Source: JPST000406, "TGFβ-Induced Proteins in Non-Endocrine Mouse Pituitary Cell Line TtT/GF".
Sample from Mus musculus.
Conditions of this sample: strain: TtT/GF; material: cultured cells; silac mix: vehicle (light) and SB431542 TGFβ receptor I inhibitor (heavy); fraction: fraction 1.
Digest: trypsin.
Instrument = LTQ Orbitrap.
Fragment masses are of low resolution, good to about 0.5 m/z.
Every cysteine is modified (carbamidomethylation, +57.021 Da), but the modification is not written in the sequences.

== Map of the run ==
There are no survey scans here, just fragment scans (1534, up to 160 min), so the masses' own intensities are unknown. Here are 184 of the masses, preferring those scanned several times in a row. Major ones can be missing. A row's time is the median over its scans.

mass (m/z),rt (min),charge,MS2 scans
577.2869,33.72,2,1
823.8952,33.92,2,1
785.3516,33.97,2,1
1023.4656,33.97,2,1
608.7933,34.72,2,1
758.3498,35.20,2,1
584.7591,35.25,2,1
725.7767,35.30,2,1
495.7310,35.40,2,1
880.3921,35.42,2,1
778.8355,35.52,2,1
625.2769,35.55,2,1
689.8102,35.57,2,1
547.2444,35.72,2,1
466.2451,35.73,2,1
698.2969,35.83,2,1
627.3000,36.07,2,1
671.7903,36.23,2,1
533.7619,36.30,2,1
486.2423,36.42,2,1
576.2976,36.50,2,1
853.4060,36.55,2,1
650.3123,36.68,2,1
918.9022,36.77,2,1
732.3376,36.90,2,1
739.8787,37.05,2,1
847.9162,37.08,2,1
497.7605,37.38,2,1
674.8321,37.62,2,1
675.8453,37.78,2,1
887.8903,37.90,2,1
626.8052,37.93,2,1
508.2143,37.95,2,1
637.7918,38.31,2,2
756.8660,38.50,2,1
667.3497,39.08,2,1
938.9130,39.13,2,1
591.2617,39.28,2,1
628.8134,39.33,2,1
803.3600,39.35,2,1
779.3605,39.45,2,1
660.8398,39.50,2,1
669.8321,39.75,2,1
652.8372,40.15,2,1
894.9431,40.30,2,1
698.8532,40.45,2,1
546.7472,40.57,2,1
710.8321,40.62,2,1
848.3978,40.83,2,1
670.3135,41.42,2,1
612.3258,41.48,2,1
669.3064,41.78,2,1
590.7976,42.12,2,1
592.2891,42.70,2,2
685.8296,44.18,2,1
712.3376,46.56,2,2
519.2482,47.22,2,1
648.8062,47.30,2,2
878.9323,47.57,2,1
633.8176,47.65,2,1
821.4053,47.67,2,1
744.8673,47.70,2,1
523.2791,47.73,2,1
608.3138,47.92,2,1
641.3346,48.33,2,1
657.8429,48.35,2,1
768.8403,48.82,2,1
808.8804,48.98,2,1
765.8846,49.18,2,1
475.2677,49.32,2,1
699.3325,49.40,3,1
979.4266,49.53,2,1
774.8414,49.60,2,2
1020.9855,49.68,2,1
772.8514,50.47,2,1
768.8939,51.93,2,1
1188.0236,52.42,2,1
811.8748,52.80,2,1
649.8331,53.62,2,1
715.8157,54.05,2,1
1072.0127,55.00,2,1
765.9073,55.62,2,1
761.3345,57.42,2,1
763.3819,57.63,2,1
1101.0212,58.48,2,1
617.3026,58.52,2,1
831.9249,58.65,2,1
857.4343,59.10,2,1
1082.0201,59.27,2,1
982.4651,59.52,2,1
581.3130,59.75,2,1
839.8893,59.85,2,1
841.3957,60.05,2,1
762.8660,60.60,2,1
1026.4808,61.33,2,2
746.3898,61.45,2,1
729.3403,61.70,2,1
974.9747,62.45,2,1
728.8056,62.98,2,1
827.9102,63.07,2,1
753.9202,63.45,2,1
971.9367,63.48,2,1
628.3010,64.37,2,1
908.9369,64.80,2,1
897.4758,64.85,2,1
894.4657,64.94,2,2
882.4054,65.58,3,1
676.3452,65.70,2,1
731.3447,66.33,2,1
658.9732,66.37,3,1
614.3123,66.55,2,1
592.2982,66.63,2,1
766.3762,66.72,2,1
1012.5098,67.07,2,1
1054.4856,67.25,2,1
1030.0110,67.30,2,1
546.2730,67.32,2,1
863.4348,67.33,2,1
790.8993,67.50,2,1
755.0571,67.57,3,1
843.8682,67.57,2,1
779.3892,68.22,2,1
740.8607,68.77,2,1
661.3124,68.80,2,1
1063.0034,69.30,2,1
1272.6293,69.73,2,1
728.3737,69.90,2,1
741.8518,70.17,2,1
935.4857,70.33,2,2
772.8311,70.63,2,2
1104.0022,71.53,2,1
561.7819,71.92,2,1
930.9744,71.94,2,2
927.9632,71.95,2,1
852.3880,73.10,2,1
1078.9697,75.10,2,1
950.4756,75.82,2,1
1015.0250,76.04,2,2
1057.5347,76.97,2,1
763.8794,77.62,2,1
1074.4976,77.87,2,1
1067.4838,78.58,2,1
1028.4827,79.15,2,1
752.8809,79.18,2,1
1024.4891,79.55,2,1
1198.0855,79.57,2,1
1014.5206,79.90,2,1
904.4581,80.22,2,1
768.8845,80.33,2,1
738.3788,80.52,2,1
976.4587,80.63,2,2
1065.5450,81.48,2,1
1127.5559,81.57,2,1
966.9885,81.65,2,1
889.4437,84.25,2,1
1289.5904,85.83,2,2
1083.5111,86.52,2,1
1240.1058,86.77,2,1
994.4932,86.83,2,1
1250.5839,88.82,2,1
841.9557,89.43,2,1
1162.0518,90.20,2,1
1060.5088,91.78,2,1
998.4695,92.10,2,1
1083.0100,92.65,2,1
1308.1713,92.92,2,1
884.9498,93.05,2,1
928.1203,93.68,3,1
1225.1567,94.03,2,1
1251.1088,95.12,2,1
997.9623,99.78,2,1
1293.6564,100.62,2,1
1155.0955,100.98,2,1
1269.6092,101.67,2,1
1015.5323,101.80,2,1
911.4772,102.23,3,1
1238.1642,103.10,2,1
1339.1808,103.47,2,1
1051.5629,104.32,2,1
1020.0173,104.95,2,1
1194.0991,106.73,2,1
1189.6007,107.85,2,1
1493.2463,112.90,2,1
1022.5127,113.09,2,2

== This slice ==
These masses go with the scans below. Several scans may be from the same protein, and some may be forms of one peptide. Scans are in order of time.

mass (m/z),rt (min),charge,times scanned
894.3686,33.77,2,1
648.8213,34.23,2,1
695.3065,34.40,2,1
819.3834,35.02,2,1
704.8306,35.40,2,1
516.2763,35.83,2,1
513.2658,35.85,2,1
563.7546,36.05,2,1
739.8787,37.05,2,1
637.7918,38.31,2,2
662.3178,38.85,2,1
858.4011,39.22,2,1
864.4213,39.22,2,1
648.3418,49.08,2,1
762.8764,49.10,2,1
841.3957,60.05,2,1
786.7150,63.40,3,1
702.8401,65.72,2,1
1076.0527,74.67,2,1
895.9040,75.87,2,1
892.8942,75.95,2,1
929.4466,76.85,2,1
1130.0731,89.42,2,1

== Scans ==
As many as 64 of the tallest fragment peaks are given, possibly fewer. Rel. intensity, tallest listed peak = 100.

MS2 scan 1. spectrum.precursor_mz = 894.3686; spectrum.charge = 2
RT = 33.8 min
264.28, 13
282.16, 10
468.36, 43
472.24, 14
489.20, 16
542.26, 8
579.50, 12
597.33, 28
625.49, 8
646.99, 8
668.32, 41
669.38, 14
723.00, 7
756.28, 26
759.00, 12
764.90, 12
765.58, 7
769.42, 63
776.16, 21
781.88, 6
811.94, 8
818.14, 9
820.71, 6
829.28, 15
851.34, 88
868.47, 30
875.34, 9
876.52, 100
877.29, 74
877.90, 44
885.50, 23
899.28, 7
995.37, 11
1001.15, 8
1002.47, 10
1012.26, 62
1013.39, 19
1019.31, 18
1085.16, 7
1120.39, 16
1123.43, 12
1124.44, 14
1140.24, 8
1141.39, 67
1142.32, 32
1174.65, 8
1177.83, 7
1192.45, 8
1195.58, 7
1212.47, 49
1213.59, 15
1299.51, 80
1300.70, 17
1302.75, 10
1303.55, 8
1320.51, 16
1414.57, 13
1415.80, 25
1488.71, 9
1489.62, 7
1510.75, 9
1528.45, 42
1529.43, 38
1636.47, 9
Ion assignments: {"282.16": "y2", "468.36": "y4", "472.24": "b4-NH3", "489.20": "b4", "597.33": "y5", "646.99": "b6", "668.32": "y6", "669.38": "y6 M+1", "764.90": "y14++", "769.42": "y7", "776.16": "b7", "829.28": "y15++", "885.50": "precursor-H2O++", "995.37": "y9-NH3", "1012.26": "y9", "1013.39": "y9 M+1", "1019.31": "b9", "1120.39": "b10", "1123.43": "y10-H2O", "1124.44": "y10-NH3", "1141.39": "y10", "1142.32": "y10 M+1", "1195.58": "y11-NH3", "1212.47": "y11", "1213.59": "y11 M+1", "1299.51": "y12", "1300.70": "y12 M+1", "1320.51": "b12", "1414.57": "y13", "1528.45": "y14", "1529.43": "y14 M+1"}
Best match: MQNDSAENETAEGEEK(+6.02) (almost certain, 99%)
Source protein: Caldesmon 1 (Cald1, E9QA15)

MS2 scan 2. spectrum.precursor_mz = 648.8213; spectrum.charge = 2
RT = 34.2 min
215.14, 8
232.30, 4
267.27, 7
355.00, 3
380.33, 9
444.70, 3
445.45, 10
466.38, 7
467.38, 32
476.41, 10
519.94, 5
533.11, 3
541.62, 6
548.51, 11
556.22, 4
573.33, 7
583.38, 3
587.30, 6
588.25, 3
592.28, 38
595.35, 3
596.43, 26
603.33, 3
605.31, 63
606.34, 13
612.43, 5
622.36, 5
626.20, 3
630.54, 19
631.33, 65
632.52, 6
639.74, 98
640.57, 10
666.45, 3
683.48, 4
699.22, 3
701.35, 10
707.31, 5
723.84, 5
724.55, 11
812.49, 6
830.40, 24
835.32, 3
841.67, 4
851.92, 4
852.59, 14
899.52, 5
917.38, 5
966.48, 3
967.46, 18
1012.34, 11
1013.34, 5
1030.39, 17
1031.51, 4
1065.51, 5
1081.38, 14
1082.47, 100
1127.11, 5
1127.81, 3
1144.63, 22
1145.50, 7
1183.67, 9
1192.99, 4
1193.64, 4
Ion assignments: {"215.14": "b2", "267.27": "y2", "380.33": "y3", "445.45": "b4", "467.38": "y4", "556.22": "b5-NH3", "573.33": "b5", "592.28": "y10++", "596.43": "y5", "639.74": "precursor-H2O++", "683.48": "b6-H2O", "701.35": "b6", "724.55": "y6", "812.49": "b7-H2O", "830.40": "b7", "852.59": "y7", "899.52": "b8-H2O", "917.38": "b8", "967.46": "y8", "1012.34": "b9-H2O", "1013.34": "b9-H2O M+1", "1030.39": "b9", "1031.51": "b9 M+1", "1065.51": "y9-NH3", "1082.47": "y9", "1144.63": "b10", "1145.50": "b10 M+1", "1183.67": "y10"}
Best match: ITDDQQESLNK(+6.02) (almost certain, 99%)
Source protein: Lupus La protein homolog (Ssb, P32067)

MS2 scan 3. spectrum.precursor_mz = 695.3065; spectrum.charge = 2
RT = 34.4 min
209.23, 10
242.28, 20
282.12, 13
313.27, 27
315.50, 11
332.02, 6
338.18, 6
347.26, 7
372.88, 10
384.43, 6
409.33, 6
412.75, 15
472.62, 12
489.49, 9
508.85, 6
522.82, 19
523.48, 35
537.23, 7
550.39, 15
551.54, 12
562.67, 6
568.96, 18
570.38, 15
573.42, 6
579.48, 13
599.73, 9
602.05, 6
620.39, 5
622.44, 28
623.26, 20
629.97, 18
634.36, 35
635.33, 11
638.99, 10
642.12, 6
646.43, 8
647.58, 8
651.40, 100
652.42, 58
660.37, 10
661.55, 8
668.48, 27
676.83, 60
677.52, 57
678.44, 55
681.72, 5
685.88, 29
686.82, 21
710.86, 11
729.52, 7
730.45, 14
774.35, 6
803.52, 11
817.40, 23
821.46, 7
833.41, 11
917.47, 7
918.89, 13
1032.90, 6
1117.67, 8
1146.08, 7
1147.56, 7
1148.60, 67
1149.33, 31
Ion assignments: {"242.28": "b2", "313.27": "y2", "409.33": "y7++", "570.38": "y5", "573.42": "b5", "629.97": "y11-H2O++", "638.99": "y11++", "660.37": "b6", "730.45": "y6", "817.40": "y7", "1148.60": "y10"}
Best match: LQDDTSCSAVCK(+6.02) (almost certain, 99%)
Source protein: Tetraspanin-31 (Tspan31, Q9CQ88)

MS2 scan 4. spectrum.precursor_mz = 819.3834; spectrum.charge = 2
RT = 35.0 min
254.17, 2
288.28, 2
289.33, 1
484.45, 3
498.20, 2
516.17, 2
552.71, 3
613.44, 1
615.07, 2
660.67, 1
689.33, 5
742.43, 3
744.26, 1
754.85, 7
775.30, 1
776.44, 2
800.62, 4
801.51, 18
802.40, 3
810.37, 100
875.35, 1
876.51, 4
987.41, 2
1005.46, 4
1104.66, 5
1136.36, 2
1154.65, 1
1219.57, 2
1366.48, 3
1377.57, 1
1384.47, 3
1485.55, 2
Ion assignments: {"254.17": "y2", "484.45": "y4", "516.17": "b5-H2O", "552.71": "y9++", "689.33": "y12++", "742.43": "y6", "744.26": "b7-H2O", "754.85": "y13++", "810.37": "precursor-H2O++", "876.51": "y7", "1005.46": "y8", "1104.66": "y9", "1136.36": "b10-H2O", "1219.57": "y10", "1366.48": "b12-H2O", "1384.47": "b12", "1485.55": "b13"}
Best match: EMGTDVEK(+6.02)EETETK(+6.02) (almost certain, 99%)
Source protein: A-kinase anchor protein 12 (Akap12, Q9WTQ5)

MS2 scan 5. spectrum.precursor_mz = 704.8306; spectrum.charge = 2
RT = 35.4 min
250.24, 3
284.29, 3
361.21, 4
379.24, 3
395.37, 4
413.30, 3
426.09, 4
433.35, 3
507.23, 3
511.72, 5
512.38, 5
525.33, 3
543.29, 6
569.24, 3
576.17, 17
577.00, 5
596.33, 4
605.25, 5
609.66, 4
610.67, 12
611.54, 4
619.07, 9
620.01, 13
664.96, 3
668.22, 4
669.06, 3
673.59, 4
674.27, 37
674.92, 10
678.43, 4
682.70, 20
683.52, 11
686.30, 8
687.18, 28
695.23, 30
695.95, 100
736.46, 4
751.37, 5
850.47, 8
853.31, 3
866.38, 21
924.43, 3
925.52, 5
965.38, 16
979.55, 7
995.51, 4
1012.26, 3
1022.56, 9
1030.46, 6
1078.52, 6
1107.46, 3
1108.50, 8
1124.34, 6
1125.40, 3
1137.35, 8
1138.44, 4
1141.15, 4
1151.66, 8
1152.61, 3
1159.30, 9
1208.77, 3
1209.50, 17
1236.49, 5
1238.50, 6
Ion assignments: {"250.24": "y2", "284.29": "b3-NH3", "361.21": "y3-H2O", "379.24": "y3", "413.30": "b4-NH3", "507.23": "y4", "605.25": "y10++", "674.27": "b6", "695.95": "precursor-H2O++", "850.47": "y7", "979.55": "y8", "1030.46": "b9", "1108.50": "y9", "1159.30": "b10", "1209.50": "y10", "1238.50": "b11-H2O"}
Best match: AQTEEDDLQEPK(+6.02) (almost certain, 99%)
Source protein: A-kinase anchor protein 12 (Akap12, Q9WTQ5)

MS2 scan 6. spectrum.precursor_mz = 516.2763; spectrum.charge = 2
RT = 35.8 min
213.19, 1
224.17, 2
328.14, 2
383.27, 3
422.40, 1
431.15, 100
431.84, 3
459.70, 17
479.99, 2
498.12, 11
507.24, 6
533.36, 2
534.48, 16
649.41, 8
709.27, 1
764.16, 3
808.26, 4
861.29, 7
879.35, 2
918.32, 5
Ion assignments: {"224.17": "y2", "383.27": "b4", "431.15": "y8++", "459.70": "y9++", "479.99": "b5-H2O", "498.12": "b5", "507.24": "precursor-H2O++", "534.48": "y5", "649.41": "y6", "709.27": "b7", "764.16": "y7", "808.26": "b8", "879.35": "b9", "918.32": "y9"}
Best match: LGPDDPNVAK(+6.02) (almost certain, 99%)
Source protein: a variant or close relative of Kinesin light chain 1 (Klc1, O88447)

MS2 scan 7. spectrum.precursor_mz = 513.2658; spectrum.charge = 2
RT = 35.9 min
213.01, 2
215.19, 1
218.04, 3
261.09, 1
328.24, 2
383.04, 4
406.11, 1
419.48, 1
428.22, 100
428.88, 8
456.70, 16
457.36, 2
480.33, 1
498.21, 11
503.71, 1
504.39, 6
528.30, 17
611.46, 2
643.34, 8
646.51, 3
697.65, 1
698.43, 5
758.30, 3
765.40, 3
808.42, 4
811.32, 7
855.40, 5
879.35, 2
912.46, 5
Relative to scan 6, this peptide measures about 6.02 Da lighter. The peaks in common include scan 6's b4, b5, b8 and b9. Shifted by that mass, divided by the ion's charge: that scan's y2 to 218.04, y5 to 528.30, y6 to 643.34, y7 to 758.30, y8++ to 428.22.
Ion assignments: {"218.04": "y2", "383.04": "b4", "428.22": "y8++", "456.70": "y9++", "498.21": "b5", "504.39": "precursor-H2O++", "528.30": "y5", "643.34": "y6", "758.30": "y7", "808.42": "b8", "855.40": "y8", "879.35": "b9", "912.46": "y9"}
Best match: LGPDDPNVAK (almost certain, 99%)
Source protein: a variant or close relative of Kinesin light chain 1 (Klc1, O88447)

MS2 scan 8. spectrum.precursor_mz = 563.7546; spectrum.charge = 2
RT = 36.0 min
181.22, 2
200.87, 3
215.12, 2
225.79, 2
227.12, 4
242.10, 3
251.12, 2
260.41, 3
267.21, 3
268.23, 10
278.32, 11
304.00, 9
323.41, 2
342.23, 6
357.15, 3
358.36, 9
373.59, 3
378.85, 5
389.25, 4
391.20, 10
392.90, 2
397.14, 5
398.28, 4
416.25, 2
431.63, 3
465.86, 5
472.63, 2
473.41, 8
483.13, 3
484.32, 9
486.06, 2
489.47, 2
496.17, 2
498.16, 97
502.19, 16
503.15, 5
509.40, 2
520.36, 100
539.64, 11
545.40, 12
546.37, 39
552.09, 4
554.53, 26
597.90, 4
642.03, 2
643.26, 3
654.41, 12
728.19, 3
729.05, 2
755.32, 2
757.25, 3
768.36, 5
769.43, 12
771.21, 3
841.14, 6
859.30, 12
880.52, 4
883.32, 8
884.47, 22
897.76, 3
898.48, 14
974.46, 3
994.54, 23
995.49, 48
Ion assignments: {"251.12": "y2-NH3", "268.23": "y2", "358.36": "b3", "397.14": "y3", "484.32": "y4", "498.16": "y9++", "643.26": "b6", "654.41": "y6", "769.43": "y7", "859.30": "b8", "880.52": "y8-H2O", "898.48": "y8", "974.46": "b9", "995.49": "y9"}
Best match: MPEDGLSEDK(+6.02) (almost certain, 99%)
Source protein: Caldesmon 1 (Cald1, E9QA15)

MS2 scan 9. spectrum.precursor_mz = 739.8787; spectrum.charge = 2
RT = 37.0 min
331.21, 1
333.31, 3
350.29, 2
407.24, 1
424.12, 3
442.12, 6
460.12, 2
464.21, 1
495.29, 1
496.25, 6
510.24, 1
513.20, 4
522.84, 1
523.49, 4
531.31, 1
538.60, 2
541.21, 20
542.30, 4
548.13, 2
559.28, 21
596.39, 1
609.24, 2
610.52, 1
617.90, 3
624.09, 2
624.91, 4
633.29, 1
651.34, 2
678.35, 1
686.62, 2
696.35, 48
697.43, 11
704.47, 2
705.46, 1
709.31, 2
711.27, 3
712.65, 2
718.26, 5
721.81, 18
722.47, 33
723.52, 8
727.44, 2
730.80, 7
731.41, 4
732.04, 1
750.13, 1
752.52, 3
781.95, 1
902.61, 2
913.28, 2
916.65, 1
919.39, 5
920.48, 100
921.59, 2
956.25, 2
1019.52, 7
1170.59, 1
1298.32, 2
Ion assignments: {"442.12": "b4-H2O", "460.12": "b4", "523.49": "y4", "541.21": "b5-H2O", "559.28": "b5", "617.90": "y11++", "651.34": "y5", "752.52": "y6", "920.48": "y8", "921.59": "y8 M+1", "1019.52": "y9"}
Best match: EDSQVPATQTLQR(+6.02) (almost certain, 99%)
Source protein: A-kinase anchor protein 12 (Akap12, Q9WTQ5)

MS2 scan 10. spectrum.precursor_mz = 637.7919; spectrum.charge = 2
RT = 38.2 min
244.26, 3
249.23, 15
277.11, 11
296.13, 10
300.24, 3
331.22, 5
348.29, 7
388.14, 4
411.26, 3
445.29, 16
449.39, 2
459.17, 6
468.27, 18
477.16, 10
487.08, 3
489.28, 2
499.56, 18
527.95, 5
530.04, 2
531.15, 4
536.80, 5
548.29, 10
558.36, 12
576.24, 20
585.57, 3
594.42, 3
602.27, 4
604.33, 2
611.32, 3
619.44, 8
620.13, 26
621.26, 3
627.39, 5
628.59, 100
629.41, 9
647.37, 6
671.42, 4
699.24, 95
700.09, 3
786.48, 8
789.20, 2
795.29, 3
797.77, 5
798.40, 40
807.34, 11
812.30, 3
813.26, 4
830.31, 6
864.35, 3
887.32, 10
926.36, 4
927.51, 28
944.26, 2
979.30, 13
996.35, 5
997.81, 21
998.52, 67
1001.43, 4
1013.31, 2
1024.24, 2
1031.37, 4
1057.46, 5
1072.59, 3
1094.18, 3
Ion assignments: {"249.23": "a2", "277.11": "b2", "296.13": "y2", "348.29": "b3", "411.26": "y3", "459.17": "b4-H2O", "468.27": "y4", "477.16": "b4", "499.56": "y9++", "548.29": "a5", "558.36": "b5-H2O", "576.24": "b5", "628.59": "precursor-H2O++", "647.37": "b6", "699.24": "y6", "700.09": "y6 M+1", "789.20": "b7-H2O", "798.40": "y7", "807.34": "b7", "864.35": "b8", "927.51": "y8", "979.30": "b9", "998.52": "y9"}
Best match: YLAEVACGDDR(+6.02) (almost certain, 99%)
Source protein: 14-3-3 protein theta (Ywhaq, P68254)

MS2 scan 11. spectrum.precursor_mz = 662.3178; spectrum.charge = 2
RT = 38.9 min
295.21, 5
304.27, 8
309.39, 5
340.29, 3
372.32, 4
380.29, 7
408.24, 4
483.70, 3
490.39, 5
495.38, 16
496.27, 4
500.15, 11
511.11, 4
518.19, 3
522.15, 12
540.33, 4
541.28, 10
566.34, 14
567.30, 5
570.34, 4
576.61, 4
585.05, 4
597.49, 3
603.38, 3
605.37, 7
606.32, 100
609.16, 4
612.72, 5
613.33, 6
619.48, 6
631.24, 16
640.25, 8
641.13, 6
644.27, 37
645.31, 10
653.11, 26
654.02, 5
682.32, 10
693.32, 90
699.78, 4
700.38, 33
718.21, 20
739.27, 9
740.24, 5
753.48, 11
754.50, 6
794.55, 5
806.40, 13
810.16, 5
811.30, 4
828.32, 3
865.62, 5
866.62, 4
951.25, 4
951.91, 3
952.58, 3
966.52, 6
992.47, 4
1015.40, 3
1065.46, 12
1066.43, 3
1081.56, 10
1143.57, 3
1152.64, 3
Ion assignments: {"380.29": "y3", "483.70": "y8++", "500.15": "b4-H2O", "518.19": "b4", "541.28": "y9++", "606.32": "y5", "613.33": "b5-H2O", "631.24": "b5", "653.11": "precursor-H2O++", "693.32": "y6", "700.38": "b6-H2O", "718.21": "b6", "806.40": "y7", "966.52": "y8", "1015.40": "b9", "1081.56": "y9", "1143.57": "b10"}
Best match: EIDCLSPEAQR(+6.02) (almost certain, 99%)
Source protein: Leucine-rich repeat flightless-interacting protein 1 (Lrrfip1, Q3UZ39)

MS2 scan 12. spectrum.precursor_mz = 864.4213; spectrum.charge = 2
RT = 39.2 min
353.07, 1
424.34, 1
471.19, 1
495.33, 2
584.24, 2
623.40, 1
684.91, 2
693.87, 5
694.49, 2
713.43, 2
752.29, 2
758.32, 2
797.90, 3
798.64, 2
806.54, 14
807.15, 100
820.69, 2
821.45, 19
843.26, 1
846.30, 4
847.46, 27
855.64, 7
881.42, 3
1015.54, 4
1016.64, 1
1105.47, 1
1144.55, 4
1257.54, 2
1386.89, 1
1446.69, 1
Ion assignments: {"424.34": "y4", "495.33": "y5", "623.40": "y6", "693.87": "y12++", "797.90": "y14-H2O++", "807.15": "y14++", "847.46": "b7", "855.64": "precursor-H2O++", "881.42": "y8", "1015.54": "y9", "1016.64": "y9 M+1", "1105.47": "b9", "1144.55": "y10", "1446.69": "b13"}
Best match: DPEEIEK(+6.02)EEQAAAEK(+6.02) (almost certain, 99%)
Source protein: Small ribosomal subunit protein uS2 (Rpsa, P14206)

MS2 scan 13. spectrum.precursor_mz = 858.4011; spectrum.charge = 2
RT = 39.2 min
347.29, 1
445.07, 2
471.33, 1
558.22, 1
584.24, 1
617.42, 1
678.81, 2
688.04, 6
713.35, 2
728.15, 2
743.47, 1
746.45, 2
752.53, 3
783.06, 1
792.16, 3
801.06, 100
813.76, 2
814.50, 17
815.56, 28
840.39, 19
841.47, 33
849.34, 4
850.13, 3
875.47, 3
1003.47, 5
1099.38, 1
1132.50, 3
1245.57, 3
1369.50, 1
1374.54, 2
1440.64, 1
Compared with scan 12, the neutral mass is about 12.04 Da lighter. Moved by the same mass, divided by the ion's charge: scan 12's y9 to 1003.47, y10 to 1132.50, y12++ to 688.04, y14++ to 801.06.
Ion assignments: {"584.24": "b5", "688.04": "y12++", "713.35": "b6", "752.53": "y13++", "801.06": "y14++", "841.47": "b7", "849.34": "precursor-H2O++", "875.47": "y8", "1003.47": "y9", "1099.38": "b9", "1132.50": "y10", "1245.57": "y11", "1369.50": "b12", "1440.64": "b13"}
Best match: DPEEIEKEEQAAAEK (almost certain, 99%)
Source protein: Small ribosomal subunit protein uS2 (Rpsa, P14206)

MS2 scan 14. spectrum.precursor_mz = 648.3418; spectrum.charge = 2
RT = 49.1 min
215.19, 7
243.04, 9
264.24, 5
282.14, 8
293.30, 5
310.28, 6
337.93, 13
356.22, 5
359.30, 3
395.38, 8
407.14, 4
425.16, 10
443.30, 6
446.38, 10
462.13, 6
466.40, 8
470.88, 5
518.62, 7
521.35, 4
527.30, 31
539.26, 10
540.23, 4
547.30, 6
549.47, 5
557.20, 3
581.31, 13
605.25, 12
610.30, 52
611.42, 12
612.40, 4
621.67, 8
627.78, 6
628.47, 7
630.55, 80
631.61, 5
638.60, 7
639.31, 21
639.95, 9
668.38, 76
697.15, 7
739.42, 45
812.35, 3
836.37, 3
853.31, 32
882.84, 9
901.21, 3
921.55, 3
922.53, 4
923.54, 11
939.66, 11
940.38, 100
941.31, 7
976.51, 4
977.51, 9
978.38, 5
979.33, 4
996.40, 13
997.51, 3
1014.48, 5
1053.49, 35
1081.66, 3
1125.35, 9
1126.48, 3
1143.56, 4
Ion assignments: {"215.19": "a2", "243.04": "b2", "264.24": "y2-H2O", "282.14": "y2", "356.22": "b3", "395.38": "y3", "425.16": "b4-H2O", "443.30": "b4", "466.40": "y4", "470.88": "y9++", "527.30": "y10++", "539.26": "b5-H2O", "557.20": "b5", "581.31": "y5", "610.30": "b6-H2O", "611.42": "b6-H2O M+1", "628.47": "b6", "639.31": "precursor-H2O++", "668.38": "y6", "739.42": "y7", "812.35": "b8-H2O", "836.37": "y8-NH3", "853.31": "y8", "901.21": "b9", "922.53": "y9-H2O", "923.54": "y9-NH3", "940.38": "y9", "941.31": "y9 M+1", "996.40": "b10-H2O", "1014.48": "b10", "1053.49": "y10", "1125.35": "b11-H2O", "1143.56": "b11"}
Best match: ELISNASDALEK(+6.02) (almost certain, 99%)
Source protein: Heat shock protein 75 kDa, mitochondrial (Trap1, Q9CQN1)

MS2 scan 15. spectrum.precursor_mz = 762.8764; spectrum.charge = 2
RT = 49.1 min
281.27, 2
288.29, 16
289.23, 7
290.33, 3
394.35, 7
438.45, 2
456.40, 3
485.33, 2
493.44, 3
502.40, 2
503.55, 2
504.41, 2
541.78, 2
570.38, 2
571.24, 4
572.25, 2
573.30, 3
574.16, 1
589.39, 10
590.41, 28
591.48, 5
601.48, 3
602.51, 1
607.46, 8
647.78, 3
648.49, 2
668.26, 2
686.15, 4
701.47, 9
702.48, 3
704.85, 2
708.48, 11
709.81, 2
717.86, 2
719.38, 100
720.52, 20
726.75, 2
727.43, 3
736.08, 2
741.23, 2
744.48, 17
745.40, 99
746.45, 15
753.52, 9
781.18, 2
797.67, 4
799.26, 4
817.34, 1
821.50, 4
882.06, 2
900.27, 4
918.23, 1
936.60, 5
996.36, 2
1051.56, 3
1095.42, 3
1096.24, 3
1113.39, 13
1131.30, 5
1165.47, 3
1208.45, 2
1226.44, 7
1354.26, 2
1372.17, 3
Ion assignments: {"281.27": "y2", "394.35": "y3", "493.44": "y4", "571.24": "b5-H2O", "589.39": "y5-H2O or b5", "590.41": "y5-NH3", "591.48": "y5-NH3 M+1", "607.46": "y5", "708.48": "y6", "799.26": "b7-H2O", "817.34": "b7", "821.50": "y7", "936.60": "y8", "1051.56": "y9", "1113.39": "b10-H2O"}
Best match: ETENDDLTNVIQK(+6.02) (almost certain, 99%)
Source protein: Importin-7 (Ipo7, Q9EPL8)

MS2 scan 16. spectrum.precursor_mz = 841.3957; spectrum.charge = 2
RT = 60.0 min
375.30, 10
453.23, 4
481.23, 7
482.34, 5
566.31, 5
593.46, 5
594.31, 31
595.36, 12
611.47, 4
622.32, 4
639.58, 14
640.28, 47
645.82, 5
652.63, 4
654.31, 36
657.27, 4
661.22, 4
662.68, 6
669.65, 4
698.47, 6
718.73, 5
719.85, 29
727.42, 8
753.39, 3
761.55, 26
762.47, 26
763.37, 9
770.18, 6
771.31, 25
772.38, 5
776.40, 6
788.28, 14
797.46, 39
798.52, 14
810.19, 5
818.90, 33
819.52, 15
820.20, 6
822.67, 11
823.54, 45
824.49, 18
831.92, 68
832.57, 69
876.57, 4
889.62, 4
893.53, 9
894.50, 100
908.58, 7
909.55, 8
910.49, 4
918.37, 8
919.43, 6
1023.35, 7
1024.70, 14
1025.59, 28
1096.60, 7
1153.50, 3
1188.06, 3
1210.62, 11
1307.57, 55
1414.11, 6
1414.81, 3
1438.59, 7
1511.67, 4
Ion assignments: {"375.30": "b3", "482.34": "y4", "594.31": "y5-NH3", "595.36": "y5-NH3 M+1", "611.47": "y5", "640.28": "b6-NH3", "654.31": "y12++", "657.27": "b6", "698.47": "y6", "719.85": "y13++", "771.31": "b7-NH3", "772.38": "b7-NH3 M+1", "788.28": "b7", "797.46": "y7", "798.52": "y7 M+1", "832.57": "precursor-H2O++", "876.57": "y8-H2O", "894.50": "y8", "1025.59": "y9", "1096.60": "y10", "1210.62": "y11", "1307.57": "y12", "1438.59": "y13", "1511.67": "b14-H2O"}
Best match: QDMPNAMPVSELTDK(+6.02) (almost certain, 99%)
Source protein: ADP-ribosylation factor 5 (Arf5, P84084)

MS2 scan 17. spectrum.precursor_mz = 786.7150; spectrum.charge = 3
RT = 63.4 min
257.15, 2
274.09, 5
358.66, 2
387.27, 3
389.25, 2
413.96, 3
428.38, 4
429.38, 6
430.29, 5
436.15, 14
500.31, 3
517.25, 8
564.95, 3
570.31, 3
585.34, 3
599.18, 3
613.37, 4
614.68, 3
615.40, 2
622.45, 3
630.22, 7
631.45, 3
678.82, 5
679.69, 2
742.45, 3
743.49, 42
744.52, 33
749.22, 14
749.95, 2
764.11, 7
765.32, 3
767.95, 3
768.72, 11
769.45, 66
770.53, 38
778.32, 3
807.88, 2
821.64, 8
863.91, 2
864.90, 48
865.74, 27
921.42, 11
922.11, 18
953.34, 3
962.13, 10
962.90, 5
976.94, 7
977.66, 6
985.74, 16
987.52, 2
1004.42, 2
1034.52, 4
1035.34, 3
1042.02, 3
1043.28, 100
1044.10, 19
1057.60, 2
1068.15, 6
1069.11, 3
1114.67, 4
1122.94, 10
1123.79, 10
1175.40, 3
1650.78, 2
Ion assignments: {"274.09": "b2", "389.25": "b3", "436.15": "y4", "517.25": "b4", "564.95": "y10++", "622.45": "y11++", "630.22": "b5", "678.82": "y12++", "749.22": "y20+++", "764.11": "y14++", "821.64": "y15++", "864.90": "y16++", "921.42": "y17++", "962.13": "b17++", "985.74": "y18++", "1043.28": "y19++", "1057.60": "y9", "1068.15": "b19++", "1122.94": "y20++"}
Best match: ICDQISDAVLDAHLQQDPDAK(+6.02) (almost certain, 99%)
Source protein: S-adenosylmethionine synthase isoform type-2 (Mat2a, Q3THS6)

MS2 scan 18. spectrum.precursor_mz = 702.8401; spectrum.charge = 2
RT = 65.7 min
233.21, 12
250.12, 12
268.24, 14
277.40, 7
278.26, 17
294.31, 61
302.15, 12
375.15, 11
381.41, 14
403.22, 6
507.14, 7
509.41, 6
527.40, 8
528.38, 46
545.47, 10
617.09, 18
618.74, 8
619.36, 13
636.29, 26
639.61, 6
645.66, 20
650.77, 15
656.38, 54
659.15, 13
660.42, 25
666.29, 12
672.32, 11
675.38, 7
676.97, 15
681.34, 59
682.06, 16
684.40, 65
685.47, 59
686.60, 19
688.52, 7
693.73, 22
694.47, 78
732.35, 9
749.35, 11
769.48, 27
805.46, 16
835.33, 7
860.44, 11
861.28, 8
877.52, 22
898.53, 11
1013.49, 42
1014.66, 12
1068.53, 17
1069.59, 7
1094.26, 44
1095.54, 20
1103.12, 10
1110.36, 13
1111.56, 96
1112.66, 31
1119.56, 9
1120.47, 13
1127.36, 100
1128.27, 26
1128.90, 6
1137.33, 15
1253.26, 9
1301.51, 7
Ion assignments: {"250.12": "a2", "268.24": "y2", "278.26": "b2", "375.15": "b3-NH3", "381.41": "y3", "507.14": "b4", "528.38": "y4", "619.36": "b5-NH3", "636.29": "b5", "656.38": "y5", "693.73": "precursor-H2O++", "732.35": "b6-NH3", "749.35": "b6", "769.48": "y6", "860.44": "b7-NH3", "877.52": "b7", "898.53": "y7", "1013.49": "y8", "1014.66": "y8 M+1", "1119.56": "b9-H2O", "1120.47": "b9-NH3", "1127.36": "y9", "1128.27": "y9 M+1"}
Best match: NYNDELQFLDK(+6.02) (almost certain, 99%)
Source protein: RNA-splicing ligase RtcB homolog (Rtcb, Q99LF4)

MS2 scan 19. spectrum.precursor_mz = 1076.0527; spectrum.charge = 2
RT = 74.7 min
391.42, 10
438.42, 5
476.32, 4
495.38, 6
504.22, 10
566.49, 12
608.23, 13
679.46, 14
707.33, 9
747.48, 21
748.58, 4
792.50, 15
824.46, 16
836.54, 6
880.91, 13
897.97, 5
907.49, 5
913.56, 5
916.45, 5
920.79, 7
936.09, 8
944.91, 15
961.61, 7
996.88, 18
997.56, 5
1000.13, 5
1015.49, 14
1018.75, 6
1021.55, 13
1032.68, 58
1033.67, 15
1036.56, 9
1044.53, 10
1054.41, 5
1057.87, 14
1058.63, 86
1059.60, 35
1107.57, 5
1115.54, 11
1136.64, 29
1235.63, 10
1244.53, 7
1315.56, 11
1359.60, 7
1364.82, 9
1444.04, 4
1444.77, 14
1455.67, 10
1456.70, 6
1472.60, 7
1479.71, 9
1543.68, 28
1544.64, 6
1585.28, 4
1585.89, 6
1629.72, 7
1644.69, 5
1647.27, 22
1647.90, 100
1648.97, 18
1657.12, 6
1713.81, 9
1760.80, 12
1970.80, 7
Ion assignments: {"391.42": "b3", "438.42": "y4", "476.32": "a4", "504.22": "b4", "566.49": "y5", "679.46": "y6", "792.50": "y7", "824.46": "y15++", "880.91": "y16++", "916.45": "b8", "920.79": "y8", "936.09": "y17-H2O++", "944.91": "y17++", "997.56": "b9-H2O", "1015.49": "b9", "1021.55": "y9", "1136.64": "y10", "1235.63": "y11", "1359.60": "b12", "1364.82": "y12", "1444.77": "a13", "1455.67": "b13-NH3", "1456.70": "b13-NH3 M+1", "1472.60": "b13", "1479.71": "y13", "1585.89": "b14", "1629.72": "y15-H2O", "1647.90": "y15", "1648.97": "y15 M+1", "1713.81": "b15", "1760.80": "y16"}
Best match: YVQLPADEVDTQLLQDAAR(+6.02) (almost certain, 99%)
Source protein: U6 snRNA-associated Sm-like protein LSm2 (Lsm2, O35900)

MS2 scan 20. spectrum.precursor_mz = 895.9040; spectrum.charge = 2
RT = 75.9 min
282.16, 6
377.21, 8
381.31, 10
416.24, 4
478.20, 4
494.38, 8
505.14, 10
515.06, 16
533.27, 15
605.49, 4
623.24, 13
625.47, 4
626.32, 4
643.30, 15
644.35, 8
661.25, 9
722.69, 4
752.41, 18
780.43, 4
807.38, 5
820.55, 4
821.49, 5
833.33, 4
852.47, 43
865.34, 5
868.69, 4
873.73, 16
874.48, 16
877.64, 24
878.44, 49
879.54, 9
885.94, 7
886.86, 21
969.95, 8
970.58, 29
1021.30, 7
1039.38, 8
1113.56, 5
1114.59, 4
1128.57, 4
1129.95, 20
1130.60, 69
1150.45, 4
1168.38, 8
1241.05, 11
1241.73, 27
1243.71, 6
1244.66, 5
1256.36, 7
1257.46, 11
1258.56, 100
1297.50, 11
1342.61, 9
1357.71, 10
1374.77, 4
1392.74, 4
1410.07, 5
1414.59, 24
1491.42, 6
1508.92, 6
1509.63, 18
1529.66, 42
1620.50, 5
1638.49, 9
Ion assignments: {"282.16": "y2", "377.21": "b3", "381.31": "y3", "416.24": "b4-H2O", "494.38": "y4", "505.14": "a5", "515.06": "b5-H2O", "533.27": "b5", "605.49": "y5-H2O", "623.24": "y5", "643.30": "b6-H2O", "661.25": "b6", "752.41": "y6", "821.49": "b7", "874.48": "b8-H2O", "886.86": "precursor-H2O++", "970.58": "y8", "1021.30": "b9-H2O", "1039.38": "b9", "1113.56": "y9-NH3", "1130.60": "y9", "1150.45": "b10-H2O", "1168.38": "b10", "1241.73": "y10-NH3", "1258.56": "y10", "1297.50": "b11", "1357.71": "y11", "1392.74": "b12-H2O", "1414.59": "y12", "1509.63": "b13", "1529.66": "y13", "1620.50": "b14-H2O", "1638.49": "b14"}
Best match: TCDGVQCAFEELVEK(+6.02) (almost certain, 99%)
Source protein: Ras-related protein Rab-18 (Rab18, P35293)

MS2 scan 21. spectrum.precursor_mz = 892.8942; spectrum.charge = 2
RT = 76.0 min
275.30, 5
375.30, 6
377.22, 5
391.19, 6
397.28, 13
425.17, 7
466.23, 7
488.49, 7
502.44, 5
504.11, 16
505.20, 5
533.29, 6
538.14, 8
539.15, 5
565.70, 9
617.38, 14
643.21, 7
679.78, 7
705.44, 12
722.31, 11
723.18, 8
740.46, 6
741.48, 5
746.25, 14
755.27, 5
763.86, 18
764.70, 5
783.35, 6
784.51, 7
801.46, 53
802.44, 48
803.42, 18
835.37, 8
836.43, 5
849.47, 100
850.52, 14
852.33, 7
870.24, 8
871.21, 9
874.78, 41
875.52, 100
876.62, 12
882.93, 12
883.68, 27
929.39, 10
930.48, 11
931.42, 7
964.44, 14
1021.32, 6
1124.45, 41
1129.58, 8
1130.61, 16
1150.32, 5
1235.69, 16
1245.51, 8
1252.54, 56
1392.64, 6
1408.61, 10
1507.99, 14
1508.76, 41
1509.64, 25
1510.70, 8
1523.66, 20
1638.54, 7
Against scan 20, the neutral mass is about 6.02 Da lighter. The peaks in common include that scan's b3, b5, b13 and b14. Shifted by that mass: scan 20's y3 to 375.30, y5 to 617.38, y6 to 746.25, y8 to 964.44, y9 to 1124.45.
Ion assignments: {"375.30": "y3", "377.22": "b3", "533.29": "b5", "617.38": "y5", "643.21": "b6-H2O", "746.25": "y6", "883.68": "precursor-H2O++", "964.44": "y8", "1021.32": "b9-H2O", "1124.45": "y9", "1150.32": "b10-H2O", "1252.54": "y10", "1392.64": "b12-H2O", "1408.61": "y12", "1509.64": "b13", "1510.70": "b13 M+1", "1523.66": "y13", "1638.54": "b14"}
Best match: TCDGVQCAFEELVEK (almost certain, 99%)
Source protein: Ras-related protein Rab-18 (Rab18, P35293)

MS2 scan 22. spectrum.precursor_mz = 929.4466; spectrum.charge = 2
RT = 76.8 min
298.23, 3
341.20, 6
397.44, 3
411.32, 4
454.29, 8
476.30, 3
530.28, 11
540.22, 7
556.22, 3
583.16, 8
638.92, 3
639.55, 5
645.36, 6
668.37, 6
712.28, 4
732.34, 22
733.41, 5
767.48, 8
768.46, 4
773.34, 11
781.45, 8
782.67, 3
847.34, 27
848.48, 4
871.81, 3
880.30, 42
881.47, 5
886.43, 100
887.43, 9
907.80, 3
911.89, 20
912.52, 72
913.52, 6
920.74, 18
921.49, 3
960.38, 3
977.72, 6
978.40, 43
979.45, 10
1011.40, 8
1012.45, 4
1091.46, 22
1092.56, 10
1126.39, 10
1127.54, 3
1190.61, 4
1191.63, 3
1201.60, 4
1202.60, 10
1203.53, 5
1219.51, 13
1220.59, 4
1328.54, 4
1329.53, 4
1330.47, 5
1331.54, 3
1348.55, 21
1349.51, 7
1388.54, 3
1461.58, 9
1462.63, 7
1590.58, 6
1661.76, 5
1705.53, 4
Ion assignments: {"530.28": "y4", "645.36": "y5", "732.34": "y6", "733.41": "y6 M+1", "767.48": "b7", "768.46": "b7 M+1", "847.34": "y7", "848.48": "y7 M+1", "880.30": "b8 or y15++", "920.74": "precursor-H2O++", "960.38": "y8-H2O", "978.40": "y8", "979.45": "y8 M+1", "1011.40": "b9", "1012.45": "b9 M+1", "1091.46": "y9", "1092.56": "y9 M+1", "1126.39": "b10", "1127.54": "b10 M+1", "1201.60": "y10-H2O", "1219.51": "y10", "1220.59": "y10 M+1", "1328.54": "b12", "1330.47": "y11-H2O", "1348.55": "y11", "1349.51": "y11 M+1", "1461.58": "y12", "1462.63": "y12 M+1", "1590.58": "y13", "1661.76": "y14"}
Best match: VPAELEQIMDSDTFEK(+6.02) (almost certain, 99%)
Source protein: CAAX prenyl protease 1 homolog (Zmpste24, Q80W54)

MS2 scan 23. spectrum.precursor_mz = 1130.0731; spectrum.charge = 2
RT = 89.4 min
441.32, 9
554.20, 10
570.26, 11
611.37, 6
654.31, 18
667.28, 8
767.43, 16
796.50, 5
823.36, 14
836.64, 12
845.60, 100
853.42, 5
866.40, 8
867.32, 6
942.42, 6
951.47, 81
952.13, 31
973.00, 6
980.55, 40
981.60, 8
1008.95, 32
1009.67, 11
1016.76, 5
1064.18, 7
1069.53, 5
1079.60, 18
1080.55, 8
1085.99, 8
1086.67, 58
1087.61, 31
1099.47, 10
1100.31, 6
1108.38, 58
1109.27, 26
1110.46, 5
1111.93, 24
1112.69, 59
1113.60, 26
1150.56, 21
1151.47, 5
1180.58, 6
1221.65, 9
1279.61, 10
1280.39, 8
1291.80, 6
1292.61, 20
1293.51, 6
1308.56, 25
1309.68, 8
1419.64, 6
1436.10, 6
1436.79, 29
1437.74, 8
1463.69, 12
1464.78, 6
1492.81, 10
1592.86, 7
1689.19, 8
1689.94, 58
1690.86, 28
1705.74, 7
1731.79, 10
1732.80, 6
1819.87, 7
Ion assignments: {"570.26": "b5", "611.37": "y11++", "654.31": "y5", "667.28": "b6", "767.43": "y6", "823.36": "b8", "836.64": "y16-H2O++", "845.60": "y16++", "866.40": "y7", "867.32": "y7 M+1", "951.47": "b9", "980.55": "y8", "981.60": "y8 M+1", "1008.95": "y19++", "1079.60": "y9", "1080.55": "y9 M+1", "1150.56": "y10", "1151.47": "y10 M+1", "1180.58": "b12", "1221.65": "y11", "1279.61": "b13", "1291.80": "y12-NH3", "1436.79": "y13", "1437.74": "y13 M+1", "1492.81": "b15", "1592.86": "y15", "1689.94": "y16", "1690.86": "y16 M+1"}
Best match: LEDPDPGVQSAAVNVICELAR(+6.02) (almost certain, 99%)
Source protein: AP-3 complex subunit delta-1 (Ap3d1, O54774)

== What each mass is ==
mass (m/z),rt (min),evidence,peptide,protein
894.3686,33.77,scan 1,MQNDSAENETAEGEEK(+6.02),Cald1
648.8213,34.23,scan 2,ITDDQQESLNK(+6.02),Ssb
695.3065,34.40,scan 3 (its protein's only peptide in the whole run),LQDDTSCSAVCK(+6.02),Tspan31 (rests on one peptide)
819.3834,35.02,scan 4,EMGTDVEK(+6.02)EETETK(+6.02),Akap12
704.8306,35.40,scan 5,AQTEEDDLQEPK(+6.02),Akap12
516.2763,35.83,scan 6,LGPDDPNVAK(+6.02),a variant or close relative of Klc1
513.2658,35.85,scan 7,LGPDDPNVAK,a variant or close relative of Klc1
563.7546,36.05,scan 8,MPEDGLSEDK(+6.02),Cald1
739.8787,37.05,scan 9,EDSQVPATQTLQR(+6.02),Akap12
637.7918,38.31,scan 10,YLAEVACGDDR(+6.02),Ywhaq
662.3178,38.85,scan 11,EIDCLSPEAQR(+6.02),Lrrfip1
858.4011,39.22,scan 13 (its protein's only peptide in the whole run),DPEEIEKEEQAAAEK,Rpsa (rests on one peptide)
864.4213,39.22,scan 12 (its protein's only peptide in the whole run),DPEEIEK(+6.02)EEQAAAEK(+6.02),Rpsa (rests on one peptide)
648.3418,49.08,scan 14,ELISNASDALEK(+6.02),Trap1
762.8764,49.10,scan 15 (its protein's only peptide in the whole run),ETENDDLTNVIQK(+6.02),Ipo7 (rests on one peptide)
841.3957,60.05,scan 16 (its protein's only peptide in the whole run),QDMPNAMPVSELTDK(+6.02),Arf5 (rests on one peptide)
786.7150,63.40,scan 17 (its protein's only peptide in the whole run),ICDQISDAVLDAHLQQDPDAK(+6.02),Mat2a (rests on one peptide)
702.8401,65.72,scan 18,NYNDELQFLDK(+6.02),Rtcb
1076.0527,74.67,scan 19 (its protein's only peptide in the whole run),YVQLPADEVDTQLLQDAAR(+6.02),Lsm2 (rests on one peptide)
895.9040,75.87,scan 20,TCDGVQCAFEELVEK(+6.02),Rab18
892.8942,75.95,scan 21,TCDGVQCAFEELVEK,Rab18
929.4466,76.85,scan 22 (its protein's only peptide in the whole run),VPAELEQIMDSDTFEK(+6.02),Zmpste24 (rests on one peptide)
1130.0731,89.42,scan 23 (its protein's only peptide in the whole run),LEDPDPGVQSAAVNVICELAR(+6.02),Ap3d1 (rests on one peptide)

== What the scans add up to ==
- Scans 1 and 8: 2 peptides of Caldesmon 1 (Cald1, E9QA15). These scans cover residues 137-152 and 598-607 of its 768 residues.
- Scans 4, 5 and 9: 3 peptides of A-kinase anchor protein 12 (Akap12, Q9WTQ5). These scans cover residues 1031-1043, 1297-1310 and 1667-1678 of its 1684 residues.